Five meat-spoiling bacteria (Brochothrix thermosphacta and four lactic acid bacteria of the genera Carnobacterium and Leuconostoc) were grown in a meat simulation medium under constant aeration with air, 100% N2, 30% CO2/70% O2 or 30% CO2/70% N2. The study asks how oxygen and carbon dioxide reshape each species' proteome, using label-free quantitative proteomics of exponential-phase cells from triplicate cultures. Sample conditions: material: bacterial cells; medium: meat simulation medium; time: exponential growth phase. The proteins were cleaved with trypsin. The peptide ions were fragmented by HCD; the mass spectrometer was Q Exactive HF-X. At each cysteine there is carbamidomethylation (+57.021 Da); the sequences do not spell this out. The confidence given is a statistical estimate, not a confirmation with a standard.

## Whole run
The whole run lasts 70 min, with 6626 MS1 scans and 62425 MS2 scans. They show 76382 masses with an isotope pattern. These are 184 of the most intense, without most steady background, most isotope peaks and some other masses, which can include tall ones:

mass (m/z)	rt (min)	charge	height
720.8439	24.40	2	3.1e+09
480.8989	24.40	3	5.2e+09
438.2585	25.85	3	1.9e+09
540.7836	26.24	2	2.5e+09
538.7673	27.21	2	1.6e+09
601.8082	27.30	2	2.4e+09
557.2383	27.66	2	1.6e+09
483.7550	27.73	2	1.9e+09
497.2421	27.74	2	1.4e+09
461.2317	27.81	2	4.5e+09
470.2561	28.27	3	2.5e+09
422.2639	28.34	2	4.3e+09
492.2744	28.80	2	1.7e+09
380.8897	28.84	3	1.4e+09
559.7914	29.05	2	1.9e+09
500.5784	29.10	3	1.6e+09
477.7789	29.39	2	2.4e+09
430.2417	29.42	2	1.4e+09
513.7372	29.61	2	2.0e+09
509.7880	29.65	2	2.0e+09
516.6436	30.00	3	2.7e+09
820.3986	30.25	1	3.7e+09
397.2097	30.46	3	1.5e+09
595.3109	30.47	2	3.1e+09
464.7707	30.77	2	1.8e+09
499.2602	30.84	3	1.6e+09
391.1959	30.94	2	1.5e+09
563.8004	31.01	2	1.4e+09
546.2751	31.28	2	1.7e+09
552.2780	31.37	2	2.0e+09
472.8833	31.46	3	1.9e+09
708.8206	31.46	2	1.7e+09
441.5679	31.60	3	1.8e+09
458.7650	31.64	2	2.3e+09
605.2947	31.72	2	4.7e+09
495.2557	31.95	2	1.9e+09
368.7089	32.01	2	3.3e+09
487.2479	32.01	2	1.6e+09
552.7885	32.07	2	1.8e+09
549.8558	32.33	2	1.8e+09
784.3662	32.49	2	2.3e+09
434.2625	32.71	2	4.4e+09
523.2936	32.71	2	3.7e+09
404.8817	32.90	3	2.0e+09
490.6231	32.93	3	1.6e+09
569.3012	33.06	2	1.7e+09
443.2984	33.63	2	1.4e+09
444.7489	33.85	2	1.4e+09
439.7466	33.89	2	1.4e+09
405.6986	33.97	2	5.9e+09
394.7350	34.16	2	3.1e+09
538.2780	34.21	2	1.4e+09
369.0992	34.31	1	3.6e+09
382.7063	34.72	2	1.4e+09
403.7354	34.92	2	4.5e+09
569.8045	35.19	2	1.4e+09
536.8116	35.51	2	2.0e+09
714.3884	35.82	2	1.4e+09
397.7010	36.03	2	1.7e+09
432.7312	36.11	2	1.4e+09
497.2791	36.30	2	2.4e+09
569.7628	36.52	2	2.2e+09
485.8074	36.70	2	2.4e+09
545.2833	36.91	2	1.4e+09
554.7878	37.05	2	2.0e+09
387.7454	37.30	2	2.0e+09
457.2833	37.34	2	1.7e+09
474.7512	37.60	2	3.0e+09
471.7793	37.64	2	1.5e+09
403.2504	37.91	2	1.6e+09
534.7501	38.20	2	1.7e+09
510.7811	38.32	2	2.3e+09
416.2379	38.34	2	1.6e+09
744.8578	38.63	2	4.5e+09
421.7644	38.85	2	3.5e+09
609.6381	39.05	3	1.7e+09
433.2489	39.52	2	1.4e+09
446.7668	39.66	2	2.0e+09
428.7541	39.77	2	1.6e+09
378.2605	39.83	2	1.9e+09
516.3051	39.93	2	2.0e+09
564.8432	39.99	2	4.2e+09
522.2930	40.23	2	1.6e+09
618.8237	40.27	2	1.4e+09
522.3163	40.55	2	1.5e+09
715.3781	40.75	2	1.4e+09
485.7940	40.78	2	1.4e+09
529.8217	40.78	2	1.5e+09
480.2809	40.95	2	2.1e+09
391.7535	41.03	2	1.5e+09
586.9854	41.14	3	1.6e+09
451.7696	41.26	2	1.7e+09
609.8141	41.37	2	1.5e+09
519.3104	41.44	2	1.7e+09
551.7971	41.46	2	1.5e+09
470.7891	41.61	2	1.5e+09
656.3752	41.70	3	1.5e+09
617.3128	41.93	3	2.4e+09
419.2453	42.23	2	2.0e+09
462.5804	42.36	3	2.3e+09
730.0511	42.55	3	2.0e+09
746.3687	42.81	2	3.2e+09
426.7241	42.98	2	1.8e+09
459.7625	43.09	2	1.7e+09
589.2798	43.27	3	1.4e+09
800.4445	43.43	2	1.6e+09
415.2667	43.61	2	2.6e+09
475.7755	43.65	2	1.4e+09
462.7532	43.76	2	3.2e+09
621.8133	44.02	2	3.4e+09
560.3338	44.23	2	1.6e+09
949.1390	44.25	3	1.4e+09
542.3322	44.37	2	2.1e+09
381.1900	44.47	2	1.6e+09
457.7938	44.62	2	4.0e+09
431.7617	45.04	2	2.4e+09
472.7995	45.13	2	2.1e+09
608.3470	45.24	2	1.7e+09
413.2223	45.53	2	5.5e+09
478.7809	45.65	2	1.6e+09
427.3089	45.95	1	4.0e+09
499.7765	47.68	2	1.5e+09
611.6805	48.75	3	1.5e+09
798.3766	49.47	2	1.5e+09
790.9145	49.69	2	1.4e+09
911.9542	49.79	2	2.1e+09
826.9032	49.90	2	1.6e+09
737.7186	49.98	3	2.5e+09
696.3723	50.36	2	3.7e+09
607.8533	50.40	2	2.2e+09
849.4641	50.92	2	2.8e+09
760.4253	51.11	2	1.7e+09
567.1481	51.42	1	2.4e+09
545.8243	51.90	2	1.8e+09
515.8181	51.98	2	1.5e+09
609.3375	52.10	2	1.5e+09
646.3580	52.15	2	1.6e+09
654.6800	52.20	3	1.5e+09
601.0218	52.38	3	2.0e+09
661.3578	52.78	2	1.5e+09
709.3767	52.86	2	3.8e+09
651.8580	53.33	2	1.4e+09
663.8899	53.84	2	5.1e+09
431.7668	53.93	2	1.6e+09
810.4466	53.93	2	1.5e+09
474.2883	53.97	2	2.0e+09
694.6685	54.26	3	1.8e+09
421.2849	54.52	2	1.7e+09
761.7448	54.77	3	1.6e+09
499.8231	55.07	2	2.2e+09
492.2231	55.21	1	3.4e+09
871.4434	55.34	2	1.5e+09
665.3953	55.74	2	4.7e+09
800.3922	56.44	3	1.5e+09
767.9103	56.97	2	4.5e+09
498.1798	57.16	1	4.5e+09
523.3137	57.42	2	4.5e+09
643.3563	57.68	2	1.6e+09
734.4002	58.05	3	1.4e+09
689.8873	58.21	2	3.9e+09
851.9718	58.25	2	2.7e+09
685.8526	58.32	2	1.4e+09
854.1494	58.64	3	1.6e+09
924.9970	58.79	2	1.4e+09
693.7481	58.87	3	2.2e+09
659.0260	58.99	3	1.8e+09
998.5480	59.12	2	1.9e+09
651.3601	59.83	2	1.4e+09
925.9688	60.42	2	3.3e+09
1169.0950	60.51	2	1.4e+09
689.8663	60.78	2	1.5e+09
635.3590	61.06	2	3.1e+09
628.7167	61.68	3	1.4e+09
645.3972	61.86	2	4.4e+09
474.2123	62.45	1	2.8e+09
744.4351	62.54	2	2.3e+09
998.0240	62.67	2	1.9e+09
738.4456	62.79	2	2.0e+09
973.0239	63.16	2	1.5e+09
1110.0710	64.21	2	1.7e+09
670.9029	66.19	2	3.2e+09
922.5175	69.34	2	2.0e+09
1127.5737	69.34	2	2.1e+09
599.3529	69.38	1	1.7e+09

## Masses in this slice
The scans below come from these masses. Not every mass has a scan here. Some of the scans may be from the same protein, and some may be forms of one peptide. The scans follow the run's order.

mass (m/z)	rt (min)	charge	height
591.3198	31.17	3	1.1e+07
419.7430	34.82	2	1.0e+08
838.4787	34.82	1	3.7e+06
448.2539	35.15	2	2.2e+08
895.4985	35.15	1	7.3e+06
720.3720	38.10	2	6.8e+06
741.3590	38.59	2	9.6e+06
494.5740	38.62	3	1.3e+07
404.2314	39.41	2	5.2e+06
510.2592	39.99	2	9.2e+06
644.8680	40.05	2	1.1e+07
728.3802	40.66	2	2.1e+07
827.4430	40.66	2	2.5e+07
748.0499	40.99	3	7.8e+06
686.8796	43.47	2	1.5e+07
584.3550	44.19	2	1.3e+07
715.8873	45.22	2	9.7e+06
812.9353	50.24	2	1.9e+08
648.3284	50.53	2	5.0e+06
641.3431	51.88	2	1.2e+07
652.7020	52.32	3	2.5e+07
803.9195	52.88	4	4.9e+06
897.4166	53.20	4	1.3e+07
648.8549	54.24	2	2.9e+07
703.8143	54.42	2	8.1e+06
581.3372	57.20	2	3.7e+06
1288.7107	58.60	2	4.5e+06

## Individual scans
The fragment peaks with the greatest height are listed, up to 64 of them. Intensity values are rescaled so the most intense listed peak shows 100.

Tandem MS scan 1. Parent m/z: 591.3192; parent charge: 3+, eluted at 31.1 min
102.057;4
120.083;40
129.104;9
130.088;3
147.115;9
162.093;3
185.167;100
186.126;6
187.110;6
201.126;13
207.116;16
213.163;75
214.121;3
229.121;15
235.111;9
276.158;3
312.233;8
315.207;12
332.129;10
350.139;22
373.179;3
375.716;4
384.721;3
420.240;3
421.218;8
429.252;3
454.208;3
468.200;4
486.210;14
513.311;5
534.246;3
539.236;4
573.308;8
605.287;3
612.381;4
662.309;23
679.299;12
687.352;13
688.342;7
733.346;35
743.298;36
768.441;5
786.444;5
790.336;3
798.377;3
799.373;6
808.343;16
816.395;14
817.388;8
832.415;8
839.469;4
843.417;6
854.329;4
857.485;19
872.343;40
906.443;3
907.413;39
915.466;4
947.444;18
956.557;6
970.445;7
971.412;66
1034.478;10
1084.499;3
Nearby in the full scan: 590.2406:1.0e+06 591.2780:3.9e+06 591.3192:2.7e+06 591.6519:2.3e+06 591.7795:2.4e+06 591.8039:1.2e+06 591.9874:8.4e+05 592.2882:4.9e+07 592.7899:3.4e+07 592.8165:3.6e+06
Best match: KPSTVVSSAVENGSNPAK
Assignment confidence: confident
Alternatives: none in contention
What each peak is: 147.115 [y1] | 315.207 [y3] | 429.252 [y4] | 573.308 [y6] | 687.352 [y7] | 816.395 [y8] | 915.466 [y9] | 513.311 [b5] | 612.381 [b6] | 786.444 [b8] | 857.485 [b9] | 956.557 [b10] | 129.104 [y1-H2O] | 130.088 [y1-NH3] | 201.126 [y2-NH3] | 799.373 [y8-NH3] | 768.441 [b8-H2O] | 384.721 [b8-H2O²⁺] | 839.469 [b9-H2O] | 420.240 [b9-H2O²⁺] | 102.057 [Imm-E]
Likely also present: FSDVAGAEEEK (2+, m/z 591.28): 235.111 [b2] | 276.158 [y2] | 350.139 [b3] | 534.246 [y4] | 605.287 [y5] | 662.309 [y6] | 733.346 [y7] | 832.415 [y8] | 947.444 [y9] | 1034.478 [y10]

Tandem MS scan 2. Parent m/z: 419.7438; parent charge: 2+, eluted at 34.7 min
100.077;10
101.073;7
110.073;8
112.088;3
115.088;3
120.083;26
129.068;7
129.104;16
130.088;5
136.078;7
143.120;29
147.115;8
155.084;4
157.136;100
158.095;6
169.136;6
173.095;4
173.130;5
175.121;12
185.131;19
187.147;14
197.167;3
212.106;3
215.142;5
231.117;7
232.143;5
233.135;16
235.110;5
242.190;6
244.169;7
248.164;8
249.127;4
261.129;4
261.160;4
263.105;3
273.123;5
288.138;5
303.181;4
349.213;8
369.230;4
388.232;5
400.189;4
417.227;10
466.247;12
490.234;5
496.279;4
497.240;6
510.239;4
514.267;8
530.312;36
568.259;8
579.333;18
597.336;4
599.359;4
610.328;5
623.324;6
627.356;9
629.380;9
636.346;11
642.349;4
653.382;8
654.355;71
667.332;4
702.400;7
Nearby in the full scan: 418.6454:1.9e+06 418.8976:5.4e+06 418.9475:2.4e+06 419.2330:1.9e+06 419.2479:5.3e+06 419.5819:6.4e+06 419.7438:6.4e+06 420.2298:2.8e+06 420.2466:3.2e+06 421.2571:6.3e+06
Best match: AIGTFTTK
Assignment confidence: confident
Alternatives: none in contention
What each peak is: 147.115 [y1] | 248.164 [y2] | 349.213 [y3] | 496.279 [y4] | 597.336 [y5] | 654.355 [y6] | 185.131 [b2] | 129.104 [y1-H2O] | 130.088 [y1-NH3] | 636.346 [y6-H2O] | 157.136 [a2] | 120.083 [Imm-F]

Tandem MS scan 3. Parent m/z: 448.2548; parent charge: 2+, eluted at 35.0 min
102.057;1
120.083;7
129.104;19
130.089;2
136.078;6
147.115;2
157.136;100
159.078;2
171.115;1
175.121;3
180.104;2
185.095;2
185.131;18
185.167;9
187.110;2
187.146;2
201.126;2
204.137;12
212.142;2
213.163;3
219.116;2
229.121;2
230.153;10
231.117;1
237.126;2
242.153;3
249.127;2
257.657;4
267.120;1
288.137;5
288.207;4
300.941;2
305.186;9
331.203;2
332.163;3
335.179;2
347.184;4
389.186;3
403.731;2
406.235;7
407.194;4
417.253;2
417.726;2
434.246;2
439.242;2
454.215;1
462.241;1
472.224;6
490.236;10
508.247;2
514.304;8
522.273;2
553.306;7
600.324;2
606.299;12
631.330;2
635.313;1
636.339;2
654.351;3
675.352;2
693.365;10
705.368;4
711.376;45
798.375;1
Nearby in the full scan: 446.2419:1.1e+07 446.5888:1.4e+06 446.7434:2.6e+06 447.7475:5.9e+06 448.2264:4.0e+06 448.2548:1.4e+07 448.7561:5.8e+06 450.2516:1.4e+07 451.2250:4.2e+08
Compared with scan 2, this peptide measures about 57.02 Da heavier. Shared peaks include that scan's b2. Moved by the same mass: that scan's y1 to 204.137 (y2 here), y2 to 305.186 (y3 here), y3 to 406.235 (y4 here), y4 to 553.306 (y5 here), y5 to 654.351 (y6 here).
Best match: AIGTFTTKG
Assignment confidence: confident
Alternatives: none in contention
What each peak is: 204.137 [y2] | 305.186 [y3] | 406.235 [y4] | 553.306 [y5] | 654.351 [y6] | 711.376 [y7] | 185.131 [b2] | 242.153 [b3] | 187.110 [y2-NH3] | 636.339 [y6-H2O] | 693.365 [y7-H2O] | 347.184 [y7-H2O²⁺] | 403.731 [y8-H2O²⁺] | 157.136 [a2] | 159.078 [int(GT)] | 171.115 [int(IG)] | 212.142 [int(TK-H2O)] | 230.153 [int(TK)] | 231.117 [int(TF-H2O)] | 249.127 [int(TF)] | 331.203 [int(TTK)] | 120.083 [Imm-F]

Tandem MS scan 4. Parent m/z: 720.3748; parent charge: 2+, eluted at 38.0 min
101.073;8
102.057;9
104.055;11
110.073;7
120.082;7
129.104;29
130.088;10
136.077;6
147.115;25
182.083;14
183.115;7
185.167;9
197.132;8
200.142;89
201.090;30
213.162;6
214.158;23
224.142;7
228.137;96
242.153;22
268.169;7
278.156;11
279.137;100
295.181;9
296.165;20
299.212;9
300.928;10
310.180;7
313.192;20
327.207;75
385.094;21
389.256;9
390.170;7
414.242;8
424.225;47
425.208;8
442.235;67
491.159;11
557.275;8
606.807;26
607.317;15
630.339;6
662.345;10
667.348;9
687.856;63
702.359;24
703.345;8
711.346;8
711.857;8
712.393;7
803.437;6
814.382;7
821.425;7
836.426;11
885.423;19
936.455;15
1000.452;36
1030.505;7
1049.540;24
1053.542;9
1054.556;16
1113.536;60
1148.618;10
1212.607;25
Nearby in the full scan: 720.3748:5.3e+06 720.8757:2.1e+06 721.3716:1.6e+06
Best match: NLVLDAM[Oxidation]YDNKK
Assignment confidence: confident
Alternatives: none in contention
What each peak is: 147.115 [y1] | 389.256 [y3] | 667.348 [y5] | 814.382 [y6] | 885.423 [y7] | 1000.452 [y8] | 1113.536 [y9] | 557.275 [y9²⁺] | 1212.607 [y10] | 606.807 [y10²⁺] | 228.137 [b2] | 327.207 [b3] | 936.455 [b8] | 129.104 [y1-H2O] | 130.088 [y1-NH3] | 821.425 [y7-CH4SO] | 1049.540 [y9-CH4SO] | 310.180 [b3-NH3] | 200.142 [a2] | 299.212 [a3] | 711.857 [precursor-NH3²⁺] | 185.167 [int(LV-CO)] | 213.162 [int(LV)] | 104.055 [Imm-M] | 136.077 [Imm-Y]

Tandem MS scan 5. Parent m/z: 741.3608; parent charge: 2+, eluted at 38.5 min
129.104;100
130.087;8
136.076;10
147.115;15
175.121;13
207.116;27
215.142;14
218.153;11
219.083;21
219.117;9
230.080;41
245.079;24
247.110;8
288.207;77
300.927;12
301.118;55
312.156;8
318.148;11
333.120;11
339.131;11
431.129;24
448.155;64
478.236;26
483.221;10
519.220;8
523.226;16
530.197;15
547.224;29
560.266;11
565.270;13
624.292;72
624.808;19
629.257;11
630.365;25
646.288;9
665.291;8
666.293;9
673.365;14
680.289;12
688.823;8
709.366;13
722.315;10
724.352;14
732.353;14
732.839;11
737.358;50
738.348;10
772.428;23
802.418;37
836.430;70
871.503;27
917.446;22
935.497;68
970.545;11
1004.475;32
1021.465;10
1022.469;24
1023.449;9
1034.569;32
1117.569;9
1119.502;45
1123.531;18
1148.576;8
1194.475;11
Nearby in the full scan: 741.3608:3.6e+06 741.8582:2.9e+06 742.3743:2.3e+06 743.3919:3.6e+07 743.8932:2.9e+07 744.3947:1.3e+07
Best match: DNAM[Oxidation]VVVITNM[Oxidation]DK
Assignment confidence: confident
Alternatives: none in contention
What each peak is: 147.115 [y1] | 523.226 [y4] | 737.358 [y6] | 836.430 [y7] | 935.497 [y8] | 1034.569 [y9] | 230.080 [b2] | 301.118 [b3] | 448.155 [b4] | 547.224 [b5] | 129.104 [y1-H2O] | 130.087 [y1-NH3] | 673.365 [y6-CH4SO] | 772.428 [y7-CH4SO] | 871.503 [y8-CH4SO] | 431.129 [b4-NH3] | 530.197 [b5-NH3] | 709.366 [precursor-CH4SO²⁺] | 732.353 [precursor-H2O²⁺]

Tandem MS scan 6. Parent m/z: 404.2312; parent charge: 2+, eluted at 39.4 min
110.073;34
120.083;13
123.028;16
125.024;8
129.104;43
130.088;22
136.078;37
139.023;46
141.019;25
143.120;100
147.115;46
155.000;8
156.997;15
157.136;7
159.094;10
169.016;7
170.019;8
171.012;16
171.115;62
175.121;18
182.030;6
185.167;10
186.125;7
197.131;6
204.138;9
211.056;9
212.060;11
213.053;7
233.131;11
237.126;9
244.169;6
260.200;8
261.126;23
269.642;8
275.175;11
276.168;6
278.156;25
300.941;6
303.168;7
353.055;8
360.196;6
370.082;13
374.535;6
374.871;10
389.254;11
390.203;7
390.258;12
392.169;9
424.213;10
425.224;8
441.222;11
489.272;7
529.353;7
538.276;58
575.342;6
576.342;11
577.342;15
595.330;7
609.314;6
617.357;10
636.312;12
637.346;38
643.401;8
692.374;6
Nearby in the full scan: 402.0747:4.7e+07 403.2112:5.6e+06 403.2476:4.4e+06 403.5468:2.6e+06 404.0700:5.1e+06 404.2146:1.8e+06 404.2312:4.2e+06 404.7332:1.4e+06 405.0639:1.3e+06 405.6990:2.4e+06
Best match: AVVPYMK
Assignment confidence: confident
Alternatives: none in contention
What each peak is: 147.115 [y1] | 278.156 [y2] | 441.222 [y3] | 538.276 [y4] | 269.642 [y4²⁺] | 637.346 [y5] | 171.115 [b2] | 129.104 [y1-H2O] | 130.088 [y1-NH3] | 360.196 [y6-NH3²⁺] | 143.120 [a2] | 197.131 [int(VP)] | 233.131 [int(PY-CO)] | 261.126 [int(PY)] | 392.169 [int(PYM)] | 136.078 [Imm-Y]

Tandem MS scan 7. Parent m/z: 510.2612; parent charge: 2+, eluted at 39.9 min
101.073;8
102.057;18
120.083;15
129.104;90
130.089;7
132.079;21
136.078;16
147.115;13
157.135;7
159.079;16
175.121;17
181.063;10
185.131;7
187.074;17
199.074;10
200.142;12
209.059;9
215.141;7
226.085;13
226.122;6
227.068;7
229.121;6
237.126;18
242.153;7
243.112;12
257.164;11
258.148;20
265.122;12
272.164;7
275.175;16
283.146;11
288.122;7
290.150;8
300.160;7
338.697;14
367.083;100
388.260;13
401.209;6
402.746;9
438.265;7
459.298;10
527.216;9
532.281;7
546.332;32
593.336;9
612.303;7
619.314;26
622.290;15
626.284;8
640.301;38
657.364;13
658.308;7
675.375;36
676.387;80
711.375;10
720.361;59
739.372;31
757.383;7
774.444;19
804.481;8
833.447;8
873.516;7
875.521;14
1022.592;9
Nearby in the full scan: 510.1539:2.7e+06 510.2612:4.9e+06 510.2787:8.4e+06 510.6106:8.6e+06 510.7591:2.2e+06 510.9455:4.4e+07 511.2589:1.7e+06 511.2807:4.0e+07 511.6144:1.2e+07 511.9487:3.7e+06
Best match: DAITSIEDR
Assignment confidence: confident
Alternatives: none in contention
What each peak is: 175.121 [y1] | 290.150 [y2] | 532.281 [y4] | 619.314 [y5] | 720.361 [y6] | 833.447 [y7] | 187.074 [b2] | 300.160 [b3] | 401.209 [b4] | 159.079 [a2] | 272.164 [a3] | 102.057 [Imm-E]
Likely also present: EDGDKIVVESALQK (3+, m/z 510.94): 147.115 [y1] | 275.175 [y2] | 388.260 [y3] | 459.298 [y4] | 546.332 [y5] | 675.375 [y6] | 757.383 [b7] | 774.444 [y7] | 873.516 [y8]

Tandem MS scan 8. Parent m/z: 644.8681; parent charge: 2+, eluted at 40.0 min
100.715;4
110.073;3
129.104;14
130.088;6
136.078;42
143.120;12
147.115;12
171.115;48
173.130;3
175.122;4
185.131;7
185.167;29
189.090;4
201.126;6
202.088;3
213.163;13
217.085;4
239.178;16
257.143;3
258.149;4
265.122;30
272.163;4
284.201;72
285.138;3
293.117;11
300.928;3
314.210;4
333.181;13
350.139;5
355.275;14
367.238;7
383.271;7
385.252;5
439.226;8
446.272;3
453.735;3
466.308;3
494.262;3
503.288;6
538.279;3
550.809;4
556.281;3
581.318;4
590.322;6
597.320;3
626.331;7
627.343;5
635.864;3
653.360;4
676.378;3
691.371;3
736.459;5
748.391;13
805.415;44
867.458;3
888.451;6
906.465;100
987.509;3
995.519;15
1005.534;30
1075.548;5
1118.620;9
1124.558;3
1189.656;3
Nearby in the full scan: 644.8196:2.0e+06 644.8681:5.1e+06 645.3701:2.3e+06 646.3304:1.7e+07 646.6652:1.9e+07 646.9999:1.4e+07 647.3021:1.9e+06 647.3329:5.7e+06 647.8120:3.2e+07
Best match: VALVTGGTSGIGEK
Assignment confidence: confident
Alternatives: none in contention
What each peak is: 147.115 [y1] | 333.181 [y3] | 446.272 [y4] | 503.288 [y5] | 590.322 [y6] | 691.371 [y7] | 748.391 [y8] | 805.415 [y9] | 906.465 [y10] | 453.735 [y10²⁺] | 1005.534 [y11] | 1118.620 [y12] | 1189.656 [y13] | 171.115 [b2] | 284.201 [b3] | 383.271 [b4] | 129.104 [y1-H2O] | 130.088 [y1-NH3] | 258.149 [y2-H2O] | 888.451 [y10-H2O] | 494.262 [y11-H2O²⁺] | 550.809 [y12-H2O²⁺] | 466.308 [b5-H2O] | 143.120 [a2] | 355.275 [a4] | 635.864 [precursor-H2O²⁺] | 173.130 [int(VT-CO)] | 185.131 [int(AL)] | 185.167 [int(LV-CO)] | 189.090 [int(TS)] | 201.126 [int(VT)] | 213.163 [int(LV)] | 314.210 [int(LVT)] | 385.252 [int(ALVT)]
Likely also present: YEGADVTIYEK (2+, m/z 644.32): 293.117 [b2] | 350.139 [b3] | 439.226 [y3] | 653.360 [y5] | 867.458 [y7] | 995.519 [y9] | 1124.558 [y10]

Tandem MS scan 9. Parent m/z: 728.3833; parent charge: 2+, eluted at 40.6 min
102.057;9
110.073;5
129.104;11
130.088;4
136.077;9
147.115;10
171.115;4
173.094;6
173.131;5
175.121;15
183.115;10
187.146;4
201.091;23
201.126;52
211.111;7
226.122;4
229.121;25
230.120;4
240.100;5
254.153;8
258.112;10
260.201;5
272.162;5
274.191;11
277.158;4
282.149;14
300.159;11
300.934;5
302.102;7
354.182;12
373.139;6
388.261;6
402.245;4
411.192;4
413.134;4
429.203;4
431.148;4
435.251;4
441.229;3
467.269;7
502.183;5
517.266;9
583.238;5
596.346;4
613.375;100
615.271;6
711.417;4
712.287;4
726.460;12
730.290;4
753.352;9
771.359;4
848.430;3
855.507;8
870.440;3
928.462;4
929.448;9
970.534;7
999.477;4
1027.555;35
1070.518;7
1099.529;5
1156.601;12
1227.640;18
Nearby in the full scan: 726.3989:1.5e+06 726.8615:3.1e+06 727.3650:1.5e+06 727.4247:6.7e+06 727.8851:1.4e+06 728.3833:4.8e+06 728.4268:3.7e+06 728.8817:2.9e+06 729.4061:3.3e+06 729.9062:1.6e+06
Best match: EVAEGDEIPQQLK
Assignment confidence: confident
Alternatives: none in contention
What each peak is: 147.115 [y1] | 260.201 [y2] | 388.261 [y3] | 613.375 [y5] | 726.460 [y6] | 855.507 [y7] | 970.534 [y8] | 1027.555 [y9] | 1156.601 [y10] | 1227.640 [y11] | 229.121 [b2] | 300.159 [b3] | 429.203 [b4] | 129.104 [y1-H2O] | 130.088 [y1-NH3] | 596.346 [y5-NH3] | 211.111 [b2-H2O] | 282.149 [b3-H2O] | 411.192 [b4-H2O] | 583.238 [b6-H2O] | 712.287 [b7-H2O] | 102.057 [a1] | 201.126 [a2] | 272.162 [a3] | 171.115 [int(VA)] | 173.094 [int(AE-CO)] | 201.091 [int(AE)] | 226.122 [int(PQ)] | 240.100 [int(AEG-H2O)] | 258.112 [int(AEG)] | 302.102 [int(EGD)] | 354.182 [int(PQQ)] | 373.139 [int(AEGD)] | 431.148 [int(EGDE)] | 467.269 [int(IPQQ)]

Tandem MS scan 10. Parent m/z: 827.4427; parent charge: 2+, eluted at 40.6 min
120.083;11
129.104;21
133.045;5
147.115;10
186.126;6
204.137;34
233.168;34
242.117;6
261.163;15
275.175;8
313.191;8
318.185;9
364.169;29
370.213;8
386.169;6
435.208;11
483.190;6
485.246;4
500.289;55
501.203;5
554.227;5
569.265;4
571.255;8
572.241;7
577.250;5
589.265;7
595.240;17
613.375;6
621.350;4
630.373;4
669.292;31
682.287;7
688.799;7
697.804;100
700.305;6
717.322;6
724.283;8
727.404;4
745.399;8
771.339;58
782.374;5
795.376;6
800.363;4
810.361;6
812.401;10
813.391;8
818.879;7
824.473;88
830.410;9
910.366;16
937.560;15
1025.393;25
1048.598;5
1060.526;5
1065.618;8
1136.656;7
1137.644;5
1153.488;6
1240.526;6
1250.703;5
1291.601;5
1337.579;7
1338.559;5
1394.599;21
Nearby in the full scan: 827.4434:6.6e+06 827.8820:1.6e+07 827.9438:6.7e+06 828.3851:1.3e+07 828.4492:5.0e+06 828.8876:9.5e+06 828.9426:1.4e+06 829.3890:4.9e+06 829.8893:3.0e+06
Best match: SGTGTNAQIPNLPQAGK
Assignment confidence: confident
Alternatives: none in contention
What each peak is: 147.115 [y1] | 204.137 [y2] | 275.175 [y3] | 500.289 [y5] | 613.375 [y6] | 824.473 [y8] | 937.560 [y9] | 1065.618 [y10] | 1136.656 [y11] | 1250.703 [y12] | 589.265 [b7] | 717.322 [b8] | 830.410 [b9] | 129.104 [y1-H2O] | 186.126 [y2-H2O] | 1048.598 [y10-NH3] | 386.169 [b5-H2O] | 501.203 [b6-NH3] | 571.255 [b7-H2O] | 572.241 [b7-NH3] | 700.305 [b8-NH3] | 812.401 [b9-H2O] | 813.391 [b9-NH3] | 313.191 [int(AQI)]
Likely also present: IFGPSKDWECACGK (2+, m/z 827.88): 261.163 [b2] | 318.185 [b3] | 364.169 [y3] | 435.208 [y4] | 595.240 [y5] | 630.373 [b6] | 724.283 [y6] | 745.399 [b7] | 910.366 [y7] | 1025.393 [y8] | 1060.526 [b9] | 1153.488 [y9] | 1240.526 [y10] | 1291.601 [b11] | 1337.579 [y11] | 1394.599 [y12]

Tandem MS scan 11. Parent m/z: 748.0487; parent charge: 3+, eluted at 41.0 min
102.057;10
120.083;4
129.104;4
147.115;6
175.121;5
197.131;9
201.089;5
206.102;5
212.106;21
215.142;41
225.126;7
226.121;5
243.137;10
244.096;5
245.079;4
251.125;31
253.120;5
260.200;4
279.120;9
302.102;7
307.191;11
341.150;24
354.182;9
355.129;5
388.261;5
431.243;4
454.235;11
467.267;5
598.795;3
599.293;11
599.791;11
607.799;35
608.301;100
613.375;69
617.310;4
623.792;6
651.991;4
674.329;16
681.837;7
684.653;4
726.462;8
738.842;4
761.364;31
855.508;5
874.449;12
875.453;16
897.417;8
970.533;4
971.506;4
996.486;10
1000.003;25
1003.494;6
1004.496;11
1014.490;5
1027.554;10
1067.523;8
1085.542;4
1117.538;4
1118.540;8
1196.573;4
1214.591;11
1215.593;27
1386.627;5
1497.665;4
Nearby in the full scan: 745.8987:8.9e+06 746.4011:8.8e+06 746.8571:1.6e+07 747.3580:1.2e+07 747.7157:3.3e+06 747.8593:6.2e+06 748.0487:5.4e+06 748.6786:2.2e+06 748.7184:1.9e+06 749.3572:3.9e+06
Best match: EIGSENREVAEGDEIPQQLK at M+1
Assignment confidence: confident
Alternatives: none in contention
What each peak is: 147.115 [y1] | 260.200 [y2] | 388.261 [y3] | 613.375 [y5] | 307.191 [y5²⁺] | 726.462 [y6] | 855.508 [y7] | 970.533 [y8] | 1027.554 [y9] | 1000.003 [y18²⁺] | 243.137 [b2] | 1014.490 [b9] | 1085.542 [b10] | 1214.591 [b11] | 607.799 [b11²⁺] | 1386.627 [b13] | 129.104 [y1-H2O] | 225.126 [b2-H2O] | 897.417 [b8-H2O] | 996.486 [b9-H2O] | 1067.523 [b10-H2O] | 1196.573 [b11-H2O] | 598.795 [b11-H2O²⁺] | 1497.665 [b14-H2O] | 102.057 [a1] | 215.142 [a2] | 302.102 [int(EGD)] | 354.182 [int(PQQ)] | 467.267 [int(IPQQ)] | 599.293 [b11-H2O²⁺ 13C] | 599.791 [b11-H2O²⁺ 13C2] | 608.301 [b11²⁺ 13C] | 1215.593 [b11 13C]

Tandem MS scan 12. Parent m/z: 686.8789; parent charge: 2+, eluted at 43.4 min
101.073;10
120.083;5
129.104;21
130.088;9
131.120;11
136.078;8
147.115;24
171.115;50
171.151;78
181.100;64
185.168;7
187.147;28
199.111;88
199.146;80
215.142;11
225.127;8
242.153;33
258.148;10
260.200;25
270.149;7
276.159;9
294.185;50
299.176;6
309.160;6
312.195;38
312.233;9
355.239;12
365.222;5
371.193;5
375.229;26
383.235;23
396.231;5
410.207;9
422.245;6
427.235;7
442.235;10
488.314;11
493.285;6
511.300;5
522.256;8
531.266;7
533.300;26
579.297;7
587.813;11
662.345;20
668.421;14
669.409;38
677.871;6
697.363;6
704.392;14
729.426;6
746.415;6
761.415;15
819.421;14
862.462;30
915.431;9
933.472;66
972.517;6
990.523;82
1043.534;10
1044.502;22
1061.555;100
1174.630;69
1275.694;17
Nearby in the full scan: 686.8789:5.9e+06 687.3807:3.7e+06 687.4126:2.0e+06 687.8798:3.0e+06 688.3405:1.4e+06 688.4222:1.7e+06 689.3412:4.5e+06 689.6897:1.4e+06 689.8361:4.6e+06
Best match: VVLQNDSEIDLK
Assignment confidence: confident
Alternatives: none in contention
What each peak is: 147.115 [y1] | 260.200 [y2] | 375.229 [y3] | 488.314 [y4] | 704.392 [y6] | 819.421 [y7] | 933.472 [y8] | 531.266 [y9²⁺] | 587.813 [y10²⁺] | 199.146 [b2] | 312.233 [b3] | 129.104 [y1-H2O] | 130.088 [y1-NH3] | 1044.502 [y9-NH3] | 522.256 [y9-H2O²⁺] | 579.297 [y10-NH3²⁺] | 171.151 [a2] | 677.871 [precursor-H2O²⁺] | 101.073 [Imm-Q]

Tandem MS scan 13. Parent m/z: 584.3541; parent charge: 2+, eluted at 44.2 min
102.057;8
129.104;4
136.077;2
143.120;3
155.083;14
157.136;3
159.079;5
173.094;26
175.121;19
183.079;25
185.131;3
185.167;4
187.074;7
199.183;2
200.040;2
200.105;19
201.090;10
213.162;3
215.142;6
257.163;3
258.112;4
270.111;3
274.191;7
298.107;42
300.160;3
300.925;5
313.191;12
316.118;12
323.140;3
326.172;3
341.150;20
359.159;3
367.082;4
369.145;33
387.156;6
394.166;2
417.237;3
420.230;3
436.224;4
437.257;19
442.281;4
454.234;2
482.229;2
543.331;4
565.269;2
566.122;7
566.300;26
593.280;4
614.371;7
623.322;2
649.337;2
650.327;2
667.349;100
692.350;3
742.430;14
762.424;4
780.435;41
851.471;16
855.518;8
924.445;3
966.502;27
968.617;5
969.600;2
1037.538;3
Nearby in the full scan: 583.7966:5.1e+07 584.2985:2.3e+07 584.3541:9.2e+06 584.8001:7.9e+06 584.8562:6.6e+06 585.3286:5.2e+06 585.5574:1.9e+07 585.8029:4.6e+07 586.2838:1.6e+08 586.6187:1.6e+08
Best match: AQLIQATPLGR
Assignment confidence: confident
Alternatives: none in contention
What each peak is: 175.121 [y1] | 442.281 [y4] | 543.331 [y5] | 614.371 [y6] | 742.430 [y7] | 855.518 [y8] | 200.105 [b2] | 313.191 [b3] | 183.079 [b2-NH3]

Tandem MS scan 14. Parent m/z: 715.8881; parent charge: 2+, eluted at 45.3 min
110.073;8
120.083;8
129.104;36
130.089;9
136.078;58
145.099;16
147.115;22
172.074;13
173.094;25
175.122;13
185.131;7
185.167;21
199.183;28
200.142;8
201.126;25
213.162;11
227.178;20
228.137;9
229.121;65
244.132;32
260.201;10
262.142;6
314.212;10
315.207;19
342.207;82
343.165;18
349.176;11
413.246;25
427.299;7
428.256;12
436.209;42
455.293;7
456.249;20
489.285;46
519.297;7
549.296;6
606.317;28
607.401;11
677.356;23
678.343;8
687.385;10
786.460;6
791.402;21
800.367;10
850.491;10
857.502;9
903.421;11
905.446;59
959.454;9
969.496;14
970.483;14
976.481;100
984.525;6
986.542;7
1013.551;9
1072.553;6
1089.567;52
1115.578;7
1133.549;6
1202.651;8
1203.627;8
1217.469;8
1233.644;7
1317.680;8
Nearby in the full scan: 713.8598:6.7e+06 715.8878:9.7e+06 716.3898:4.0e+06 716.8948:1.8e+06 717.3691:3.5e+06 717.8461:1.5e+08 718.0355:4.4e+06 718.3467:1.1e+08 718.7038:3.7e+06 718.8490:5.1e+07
Best match: IDILANNAGISSDK
Assignment confidence: confident
Alternatives: none in contention
What each peak is: 147.115 [y1] | 262.142 [y2] | 349.176 [y3] | 436.209 [y4] | 549.296 [y5] | 606.317 [y6] | 677.356 [y7] | 791.402 [y8] | 905.446 [y9] | 976.481 [y10] | 1089.567 [y11] | 1202.651 [y12] | 1317.680 [y13] | 229.121 [b2] | 342.207 [b3] | 455.293 [b4] | 129.104 [y1-H2O] | 130.089 [y1-NH3] | 244.132 [y2-H2O] | 959.454 [y10-NH3] | 201.126 [a2] | 314.212 [a3] | 427.299 [a4] | 185.131 [int(LA)] | 199.183 [int(IL-CO)] | 227.178 [int(IL)] | 413.246 [int(DILA)]

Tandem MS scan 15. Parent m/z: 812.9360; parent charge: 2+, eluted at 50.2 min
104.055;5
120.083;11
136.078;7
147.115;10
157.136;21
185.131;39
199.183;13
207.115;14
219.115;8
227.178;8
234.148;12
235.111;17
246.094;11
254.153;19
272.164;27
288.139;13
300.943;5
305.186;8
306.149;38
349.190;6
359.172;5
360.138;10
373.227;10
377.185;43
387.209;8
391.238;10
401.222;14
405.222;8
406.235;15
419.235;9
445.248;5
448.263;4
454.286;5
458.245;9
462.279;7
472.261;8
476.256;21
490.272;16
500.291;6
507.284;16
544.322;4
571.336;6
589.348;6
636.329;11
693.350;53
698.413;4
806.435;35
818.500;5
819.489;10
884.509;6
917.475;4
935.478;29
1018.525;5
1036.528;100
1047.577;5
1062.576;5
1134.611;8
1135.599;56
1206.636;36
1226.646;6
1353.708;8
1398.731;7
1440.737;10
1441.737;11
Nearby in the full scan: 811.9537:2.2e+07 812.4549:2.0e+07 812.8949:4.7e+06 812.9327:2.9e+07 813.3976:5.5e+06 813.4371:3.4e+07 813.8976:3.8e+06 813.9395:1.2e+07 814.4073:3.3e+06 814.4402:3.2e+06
Best match: IASFAVTELGETTASK
Assignment confidence: confident
Alternatives: none in contention
What each peak is: 147.115 [y1] | 234.148 [y2] | 305.186 [y3] | 406.235 [y4] | 507.284 [y5] | 636.329 [y6] | 693.350 [y7] | 806.435 [y8] | 935.478 [y9] | 1036.528 [y10] | 1135.599 [y11] | 1206.636 [y12] | 1353.708 [y13] | 1440.737 [y14] | 185.131 [b2] | 272.164 [b3] | 419.235 [b4] | 490.272 [b5] | 589.348 [b6] | 917.475 [y9-H2O] | 1018.525 [y10-H2O] | 254.153 [b3-H2O] | 401.222 [b4-H2O] | 472.261 [b5-H2O] | 571.336 [b6-H2O] | 157.136 [a2] | 391.238 [a4] | 462.279 [a5] | 207.115 [int(SF-CO)] | 219.115 [int(FA)] | 235.111 [int(SF)] | 288.139 [int(ASF-H2O)] | 306.149 [int(ASF)] | 377.185 [int(ASFA)] | 120.083 [Imm-F] | 1441.737 [y14 13C]
Likely also present: MNNMSYSVLMHGLK (2+, m/z 812.90): 246.094 [b2] | 360.138 [b3] | 454.286 [y4] | 698.413 [y6] | 884.509 [y8] | 1047.577 [y9] | 1134.611 [y10]

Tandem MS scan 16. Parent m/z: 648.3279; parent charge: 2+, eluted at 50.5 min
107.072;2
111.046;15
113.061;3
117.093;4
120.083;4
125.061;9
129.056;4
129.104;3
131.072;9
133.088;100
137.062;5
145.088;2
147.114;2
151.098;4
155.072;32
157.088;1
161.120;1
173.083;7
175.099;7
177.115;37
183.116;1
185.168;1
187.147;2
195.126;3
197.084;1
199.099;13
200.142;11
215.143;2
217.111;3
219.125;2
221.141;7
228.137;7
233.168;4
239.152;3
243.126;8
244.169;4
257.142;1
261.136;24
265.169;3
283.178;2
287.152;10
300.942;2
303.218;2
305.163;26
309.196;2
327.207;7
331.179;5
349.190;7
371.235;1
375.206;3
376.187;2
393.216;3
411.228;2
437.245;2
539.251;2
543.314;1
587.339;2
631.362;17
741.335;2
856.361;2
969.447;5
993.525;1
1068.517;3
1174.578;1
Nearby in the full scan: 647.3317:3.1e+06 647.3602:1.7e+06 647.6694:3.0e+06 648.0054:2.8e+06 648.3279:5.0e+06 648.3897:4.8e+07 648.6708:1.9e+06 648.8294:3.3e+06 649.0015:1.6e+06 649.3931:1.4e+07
Against scan 4, this peptide measures about 144.09 Da lighter. Recurring here: that scan's b2, b3 and y1. Moved by the same mass: scan 4's y7 to 741.335 (y6 here), y8 to 856.361 (y7 here), y9 to 969.447 (y8 here), y10 to 1068.517 (y9 here).
Best match: NLVLDAMYDNK
Assignment confidence: probable
Alternatives: none in contention
What each peak is: 147.114 [y1] | 376.187 [y3] | 539.251 [y4] | 741.335 [y6] | 856.361 [y7] | 969.447 [y8] | 1068.517 [y9] | 228.137 [b2] | 327.207 [b3] | 129.104 [y1-H2O] | 309.196 [b3-H2O] | 200.142 [a2]

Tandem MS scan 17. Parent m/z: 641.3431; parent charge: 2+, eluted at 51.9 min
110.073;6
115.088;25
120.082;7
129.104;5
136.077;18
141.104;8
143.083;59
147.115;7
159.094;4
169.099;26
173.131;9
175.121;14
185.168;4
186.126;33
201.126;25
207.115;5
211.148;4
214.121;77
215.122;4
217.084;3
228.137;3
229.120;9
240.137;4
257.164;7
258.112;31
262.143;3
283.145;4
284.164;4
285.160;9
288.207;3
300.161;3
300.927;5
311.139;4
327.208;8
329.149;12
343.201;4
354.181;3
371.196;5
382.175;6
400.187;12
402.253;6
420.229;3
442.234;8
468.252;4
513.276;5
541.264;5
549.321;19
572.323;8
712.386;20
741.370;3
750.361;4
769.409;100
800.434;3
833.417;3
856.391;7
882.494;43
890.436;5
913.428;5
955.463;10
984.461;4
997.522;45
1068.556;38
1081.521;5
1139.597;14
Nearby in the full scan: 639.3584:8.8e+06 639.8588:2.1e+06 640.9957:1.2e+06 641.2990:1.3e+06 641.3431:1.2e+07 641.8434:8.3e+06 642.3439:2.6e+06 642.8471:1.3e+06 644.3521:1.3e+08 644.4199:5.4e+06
Best match: AAAADLGYFNIR
Assignment confidence: confident
Alternatives: none in contention
What each peak is: 175.121 [y1] | 288.207 [y2] | 402.253 [y3] | 549.321 [y4] | 712.386 [y5] | 769.409 [y6] | 882.494 [y7] | 997.522 [y8] | 1068.556 [y9] | 1139.597 [y10] | 143.083 [b2] | 214.121 [b3] | 285.160 [b4] | 400.187 [b5] | 513.276 [b6] | 382.175 [b5-H2O] | 115.088 [a2] | 186.126 [a3] | 257.164 [a4] | 201.126 [int(DL-CO)] | 228.137 [int(NI)] | 229.120 [int(DL)] | 258.112 [int(AAD)] | 300.161 [int(ADL)] | 329.149 [int(AAAD)] | 371.196 [int(AADL)] | 120.082 [Imm-F] | 136.077 [Imm-Y] | 215.122 [b3 13C]

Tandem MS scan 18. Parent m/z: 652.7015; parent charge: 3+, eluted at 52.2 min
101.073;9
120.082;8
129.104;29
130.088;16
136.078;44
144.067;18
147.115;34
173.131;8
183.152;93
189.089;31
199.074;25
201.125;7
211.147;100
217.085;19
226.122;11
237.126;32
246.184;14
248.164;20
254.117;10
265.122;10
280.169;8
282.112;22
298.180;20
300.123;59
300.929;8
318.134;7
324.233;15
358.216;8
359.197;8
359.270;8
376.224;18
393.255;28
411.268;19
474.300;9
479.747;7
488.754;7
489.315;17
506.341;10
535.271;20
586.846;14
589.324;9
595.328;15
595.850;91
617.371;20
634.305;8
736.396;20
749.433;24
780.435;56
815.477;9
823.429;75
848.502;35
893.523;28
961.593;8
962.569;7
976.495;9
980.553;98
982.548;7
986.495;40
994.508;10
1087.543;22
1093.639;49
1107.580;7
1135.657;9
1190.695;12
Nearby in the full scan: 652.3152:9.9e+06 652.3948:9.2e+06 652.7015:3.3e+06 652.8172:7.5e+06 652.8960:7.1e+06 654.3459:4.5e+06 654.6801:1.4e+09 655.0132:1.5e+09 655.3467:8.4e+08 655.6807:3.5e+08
Best match: KPGPNTPQSSIVNELFVK at M+1
Assignment confidence: confident
Alternatives: none in contention
What each peak is: 147.115 [y1] | 246.184 [y2] | 393.255 [y3] | 506.341 [y4] | 749.433 [y6] | 848.502 [y7] | 961.593 [y8] | 1135.657 [y10] | 595.328 [b6] | 994.508 [b10] | 129.104 [y1-H2O] | 130.088 [y1-NH3] | 376.224 [y3-NH3] | 489.315 [y4-NH3] | 617.371 [y5-H2O] | 976.495 [b10-H2O] | 488.754 [b10-H2O²⁺] | 101.073 [Imm-Q] | 120.082 [Imm-F]

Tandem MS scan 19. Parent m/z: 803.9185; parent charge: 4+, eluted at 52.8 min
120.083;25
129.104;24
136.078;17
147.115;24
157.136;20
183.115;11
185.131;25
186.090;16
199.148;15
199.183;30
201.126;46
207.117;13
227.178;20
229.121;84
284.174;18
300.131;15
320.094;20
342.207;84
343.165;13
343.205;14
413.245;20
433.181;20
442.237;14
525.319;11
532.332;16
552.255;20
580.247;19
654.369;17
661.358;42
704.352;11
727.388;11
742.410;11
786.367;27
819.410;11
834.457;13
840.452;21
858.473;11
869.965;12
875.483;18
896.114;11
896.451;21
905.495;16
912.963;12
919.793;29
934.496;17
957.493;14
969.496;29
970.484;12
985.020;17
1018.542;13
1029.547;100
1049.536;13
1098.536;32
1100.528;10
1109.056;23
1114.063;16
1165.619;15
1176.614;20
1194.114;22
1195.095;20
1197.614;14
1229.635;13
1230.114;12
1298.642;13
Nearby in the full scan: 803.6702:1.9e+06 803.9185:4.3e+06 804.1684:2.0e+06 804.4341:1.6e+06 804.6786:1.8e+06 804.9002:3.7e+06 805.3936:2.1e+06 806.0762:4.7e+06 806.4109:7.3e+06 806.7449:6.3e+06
Best match: IDILANNAGISSDKGLETTTVQ[Deamidated]EWELQHK at M+1
Assignment confidence: probable
Alternatives: none in contention
What each peak is: 147.115 [y1] | 284.174 [y2] | 525.319 [y4] | 654.369 [y5] | 840.452 [y6] | 969.496 [y7] | 1098.536 [y8] | 1197.614 [y9] | 1298.642 [y10] | 1109.056 [y19²⁺] | 1194.114 [y21²⁺] | 1229.635 [y22²⁺] | 896.114 [y24³⁺] | 919.793 [y25³⁺] | 229.121 [b2] | 342.207 [b3] | 957.493 [b19²⁺] | 129.104 [y1-H2O] | 1100.528 [y19-NH3²⁺] | 201.126 [a2] | 300.131 [int(ANN)] | 413.245 [int(DILA)] | 896.451 [y24³⁺ 13C]

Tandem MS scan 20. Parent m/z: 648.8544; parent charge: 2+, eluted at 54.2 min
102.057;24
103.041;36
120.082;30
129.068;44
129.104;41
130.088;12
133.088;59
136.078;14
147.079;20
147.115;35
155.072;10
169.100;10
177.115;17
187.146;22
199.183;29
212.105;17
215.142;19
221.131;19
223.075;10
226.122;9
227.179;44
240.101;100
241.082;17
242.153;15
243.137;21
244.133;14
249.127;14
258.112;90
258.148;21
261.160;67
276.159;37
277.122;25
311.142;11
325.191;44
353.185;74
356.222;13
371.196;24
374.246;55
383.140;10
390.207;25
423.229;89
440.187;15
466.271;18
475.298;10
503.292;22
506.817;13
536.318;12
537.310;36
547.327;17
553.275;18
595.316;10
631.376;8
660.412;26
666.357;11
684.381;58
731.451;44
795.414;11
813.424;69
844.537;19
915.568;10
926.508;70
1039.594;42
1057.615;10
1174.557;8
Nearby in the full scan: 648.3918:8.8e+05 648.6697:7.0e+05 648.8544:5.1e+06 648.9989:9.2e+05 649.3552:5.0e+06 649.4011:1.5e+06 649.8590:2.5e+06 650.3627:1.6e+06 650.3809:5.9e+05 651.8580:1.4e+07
Best match: EQILEFYINK
Assignment confidence: confident
Alternatives: none in contention
What each peak is: 147.115 [y1] | 261.160 [y2] | 374.246 [y3] | 537.310 [y4] | 684.381 [y5] | 813.424 [y6] | 926.508 [y7] | 1039.594 [y8] | 258.112 [b2] | 371.196 [b3] | 129.104 [y1-H2O] | 130.088 [y1-NH3] | 244.133 [y2-NH3] | 795.414 [y6-H2O] | 240.101 [b2-H2O] | 241.082 [b2-NH3] | 353.185 [b3-H2O] | 466.271 [b4-H2O] | 595.316 [b5-H2O] | 102.057 [a1] | 199.183 [int(IL-CO)] | 215.142 [int(LE-CO)] | 227.179 [int(IL)] | 242.153 [int(QI)] | 243.137 [int(LE)] | 249.127 [int(EF-CO)] | 277.122 [int(EF)] | 311.142 [int(FY)] | 356.222 [int(ILE)] | 390.207 [int(LEF)] | 440.187 [int(EFY)] | 503.292 [int(ILEF)] | 553.275 [int(LEFY)] | 120.082 [Imm-F] | 136.078 [Imm-Y]

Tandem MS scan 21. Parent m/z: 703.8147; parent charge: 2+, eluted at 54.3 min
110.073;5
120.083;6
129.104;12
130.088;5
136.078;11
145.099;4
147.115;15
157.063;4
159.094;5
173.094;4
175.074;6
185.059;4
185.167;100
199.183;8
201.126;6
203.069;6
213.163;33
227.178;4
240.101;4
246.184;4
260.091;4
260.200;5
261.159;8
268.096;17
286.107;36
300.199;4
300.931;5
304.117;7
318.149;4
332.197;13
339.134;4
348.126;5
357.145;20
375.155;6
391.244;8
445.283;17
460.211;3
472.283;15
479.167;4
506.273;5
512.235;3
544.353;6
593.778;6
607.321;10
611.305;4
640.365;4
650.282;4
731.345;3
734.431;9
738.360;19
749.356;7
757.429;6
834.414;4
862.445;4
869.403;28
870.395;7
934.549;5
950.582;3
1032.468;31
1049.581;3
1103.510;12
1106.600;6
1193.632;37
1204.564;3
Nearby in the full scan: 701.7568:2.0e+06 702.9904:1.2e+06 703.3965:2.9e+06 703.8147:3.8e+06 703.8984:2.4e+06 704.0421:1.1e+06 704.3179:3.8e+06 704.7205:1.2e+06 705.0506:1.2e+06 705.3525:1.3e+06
Best match: DSTAYMMTDMLK
Assignment confidence: confident
Alternatives: none in contention
What each peak is: 147.115 [y1] | 260.200 [y2] | 391.244 [y3] | 506.273 [y4] | 607.321 [y5] | 738.360 [y6] | 869.403 [y7] | 1032.468 [y8] | 1103.510 [y9] | 1204.564 [y10] | 203.069 [b2] | 304.117 [b3] | 375.155 [b4] | 129.104 [y1-H2O] | 130.088 [y1-NH3] | 593.778 [y10-H2O²⁺] | 185.059 [b2-H2O] | 286.107 [b3-H2O] | 357.145 [b4-H2O] | 175.074 [a2] | 348.126 [int(MTD)] | 479.167 [int(MMTD)] | 136.078 [Imm-Y]

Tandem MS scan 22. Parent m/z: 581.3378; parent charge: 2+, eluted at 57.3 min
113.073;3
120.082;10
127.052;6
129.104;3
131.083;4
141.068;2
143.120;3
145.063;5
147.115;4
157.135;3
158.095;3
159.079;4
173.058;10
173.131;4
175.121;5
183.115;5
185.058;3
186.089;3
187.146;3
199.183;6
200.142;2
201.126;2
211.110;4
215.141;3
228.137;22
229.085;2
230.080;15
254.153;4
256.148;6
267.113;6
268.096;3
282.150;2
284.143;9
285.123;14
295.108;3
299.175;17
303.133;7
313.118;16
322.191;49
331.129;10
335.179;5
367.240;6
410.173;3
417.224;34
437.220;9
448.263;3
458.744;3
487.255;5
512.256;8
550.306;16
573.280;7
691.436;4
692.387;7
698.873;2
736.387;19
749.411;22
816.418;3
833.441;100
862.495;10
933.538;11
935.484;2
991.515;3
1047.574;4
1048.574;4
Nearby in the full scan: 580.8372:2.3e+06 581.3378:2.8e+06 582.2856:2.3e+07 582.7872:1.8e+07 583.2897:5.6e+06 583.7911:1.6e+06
Best match: INALGPFLGMK at M+1
Assignment confidence: confident
Alternatives: none in contention
What each peak is: 147.115 [y1] | 335.179 [y3] | 448.263 [y4] | 692.387 [y6] | 749.411 [y7] | 862.495 [y8] | 933.538 [y9] | 1047.574 [y10] | 228.137 [b2] | 299.175 [b3] | 129.104 [y1-H2O] | 211.110 [b2-NH3] | 282.150 [b3-NH3] | 200.142 [a2] | 120.082 [Imm-F] | 1048.574 [y10 13C]

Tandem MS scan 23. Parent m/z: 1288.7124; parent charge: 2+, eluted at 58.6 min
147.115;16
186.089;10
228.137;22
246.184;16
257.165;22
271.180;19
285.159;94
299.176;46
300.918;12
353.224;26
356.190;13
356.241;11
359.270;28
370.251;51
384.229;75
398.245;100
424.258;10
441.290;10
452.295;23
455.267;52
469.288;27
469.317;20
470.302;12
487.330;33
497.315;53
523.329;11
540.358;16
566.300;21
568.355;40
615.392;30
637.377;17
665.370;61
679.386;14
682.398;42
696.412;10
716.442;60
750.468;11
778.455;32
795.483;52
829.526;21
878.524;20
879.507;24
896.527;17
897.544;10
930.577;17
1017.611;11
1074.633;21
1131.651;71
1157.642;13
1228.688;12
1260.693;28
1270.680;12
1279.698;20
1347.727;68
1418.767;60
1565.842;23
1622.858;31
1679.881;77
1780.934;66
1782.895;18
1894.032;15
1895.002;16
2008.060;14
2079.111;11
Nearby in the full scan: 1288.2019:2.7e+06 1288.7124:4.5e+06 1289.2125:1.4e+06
Best match: IGGAVVANLTGGFASEGGSTLTQQLVK at M+1
Assignment confidence: confident
Alternatives: none in contention
What each peak is: 147.115 [y1] | 246.184 [y2] | 359.270 [y3] | 487.330 [y4] | 615.392 [y5] | 716.442 [y6] | 829.526 [y7] | 930.577 [y8] | 1017.611 [y9] | 1074.633 [y10] | 1131.651 [y11] | 1260.693 [y12] | 1347.727 [y13] | 1418.767 [y14] | 1565.842 [y15] | 1622.858 [y16] | 1679.881 [y17] | 1780.934 [y18] | 1894.032 [y19] | 2008.060 [y20] | 2079.111 [y21] | 228.137 [b3] | 299.176 [b4] | 398.245 [b5] | 497.315 [b6] | 568.355 [b7] | 682.398 [b8] | 795.483 [b9] | 896.527 [b10] | 1157.642 [b13] | 1228.688 [b14] | 469.317 [y4-H2O] | 470.302 [y4-NH3] | 665.370 [b8-NH3] | 778.455 [b9-NH3] | 878.524 [b10-H2O] | 879.507 [b10-NH3] | 271.180 [a4] | 370.251 [a5] | 540.358 [a7] | 1279.698 [precursor-NH3²⁺] | 186.089 [int(AN)] | 285.159 [int(VAN)] | 384.229 [int(VVAN)]

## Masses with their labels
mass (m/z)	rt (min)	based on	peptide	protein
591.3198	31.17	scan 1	KPSTVVSSAVENGSNPAK	PBP1A family penicillin-binding protein (A0AAW9JUG9)
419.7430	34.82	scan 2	AIGTFTTK	PTS glucose transporter subunit IIA (A0AAW9JYC2)
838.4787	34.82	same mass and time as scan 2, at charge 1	AIGTFTTK	PTS glucose transporter subunit IIA (A0AAW9JYC2)
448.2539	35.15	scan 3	AIGTFTTKG	PTS glucose transporter subunit IIA (A0AAW9JYC2)
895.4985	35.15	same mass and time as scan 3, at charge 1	AIGTFTTKG	PTS glucose transporter subunit IIA (A0AAW9JYC2)
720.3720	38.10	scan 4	NLVLDAM[Oxidation]YDNKK	PBP1A family penicillin-binding protein (A0AAW9JUG9)
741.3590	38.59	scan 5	DNAM[Oxidation]VVVITNM[Oxidation]DK	PTS glucose transporter subunit IIA (A0AAW9JYC2)
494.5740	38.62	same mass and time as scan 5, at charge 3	DNAM[Oxidation]VVVITNM[Oxidation]DK	PTS glucose transporter subunit IIA (A0AAW9JYC2)
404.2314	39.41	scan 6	AVVPYMK	Glucose 1-dehydrogenase (A0AAW9K847)
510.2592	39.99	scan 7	DAITSIEDR	PBP1A family penicillin-binding protein (A0AAW9JUG9)
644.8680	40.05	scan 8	VALVTGGTSGIGEK	Glucose 1-dehydrogenase (A0AAW9K847)
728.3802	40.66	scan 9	EVAEGDEIPQQLK	PBP1A family penicillin-binding protein (A0AAW9JUG9)
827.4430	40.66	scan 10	SGTGTNAQIPNLPQAGK	PBP1A family penicillin-binding protein (A0AAW9JUG9)
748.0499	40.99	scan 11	EIGSENREVAEGDEIPQQLK at M+1	PBP1A family penicillin-binding protein (A0AAW9JUG9)
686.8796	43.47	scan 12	VVLQNDSEIDLK	PBP1A family penicillin-binding protein (A0AAW9JUG9)
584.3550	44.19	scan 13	AQLIQATPLGR	Glucose 1-dehydrogenase (A0AAW9K847)
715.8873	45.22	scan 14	IDILANNAGISSDK	Glucose 1-dehydrogenase (A0AAW9K847)
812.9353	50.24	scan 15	IASFAVTELGETTASK	PTS glucose transporter subunit IIA (A0AAW9JYC2)
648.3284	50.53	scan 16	NLVLDAMYDNK	PBP1A family penicillin-binding protein (A0AAW9JUG9)
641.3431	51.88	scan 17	AAAADLGYFNIR	Glucose 1-dehydrogenase (A0AAW9K847)
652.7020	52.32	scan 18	KPGPNTPQSSIVNELFVK at M+1	PBP1A family penicillin-binding protein (A0AAW9JUG9)
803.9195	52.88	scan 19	IDILANNAGISSDKGLETTTVQ[Deamidated]EWELQHK at M+1	Glucose 1-dehydrogenase (A0AAW9K847)
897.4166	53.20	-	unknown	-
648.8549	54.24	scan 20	EQILEFYINK	PBP1A family penicillin-binding protein (A0AAW9JUG9)
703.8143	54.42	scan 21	DSTAYMMTDMLK	PBP1A family penicillin-binding protein (A0AAW9JUG9)
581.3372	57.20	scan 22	INALGPFLGMK at M+1	Glucose 1-dehydrogenase (A0AAW9K847)
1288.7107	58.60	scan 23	IGGAVVANLTGGFASEGGSTLTQQLVK at M+1	PBP1A family penicillin-binding protein (A0AAW9JUG9)

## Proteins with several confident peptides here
- Scans 1, 4, 7, 9, 10, 11, 12, 16, 18, 20, 21 and 23: 12 peptides of PBP1A family penicillin-binding protein (RAK27_17680, A0AAW9JUG9). These scans cover residues 89-117, 130-156, 189-198, 255-266, 524-535, 544-555, 560-576 and 655-690 of its 878 residues.
- Scans 2, 3, 5 and 15: 4 peptides of PTS glucose transporter subunit IIA (RAK27_01580, A0AAW9JYC2). These scans cover residues 139-176 of its 176 residues.
- Scans 6, 8, 13, 14, 17, 19 and 22: 7 peptides of Glucose 1-dehydrogenase (RAK27_07250, A0AAW9K847). These scans cover residues 8-21, 79-125, 162-173 and 198-208 of its 244 residues.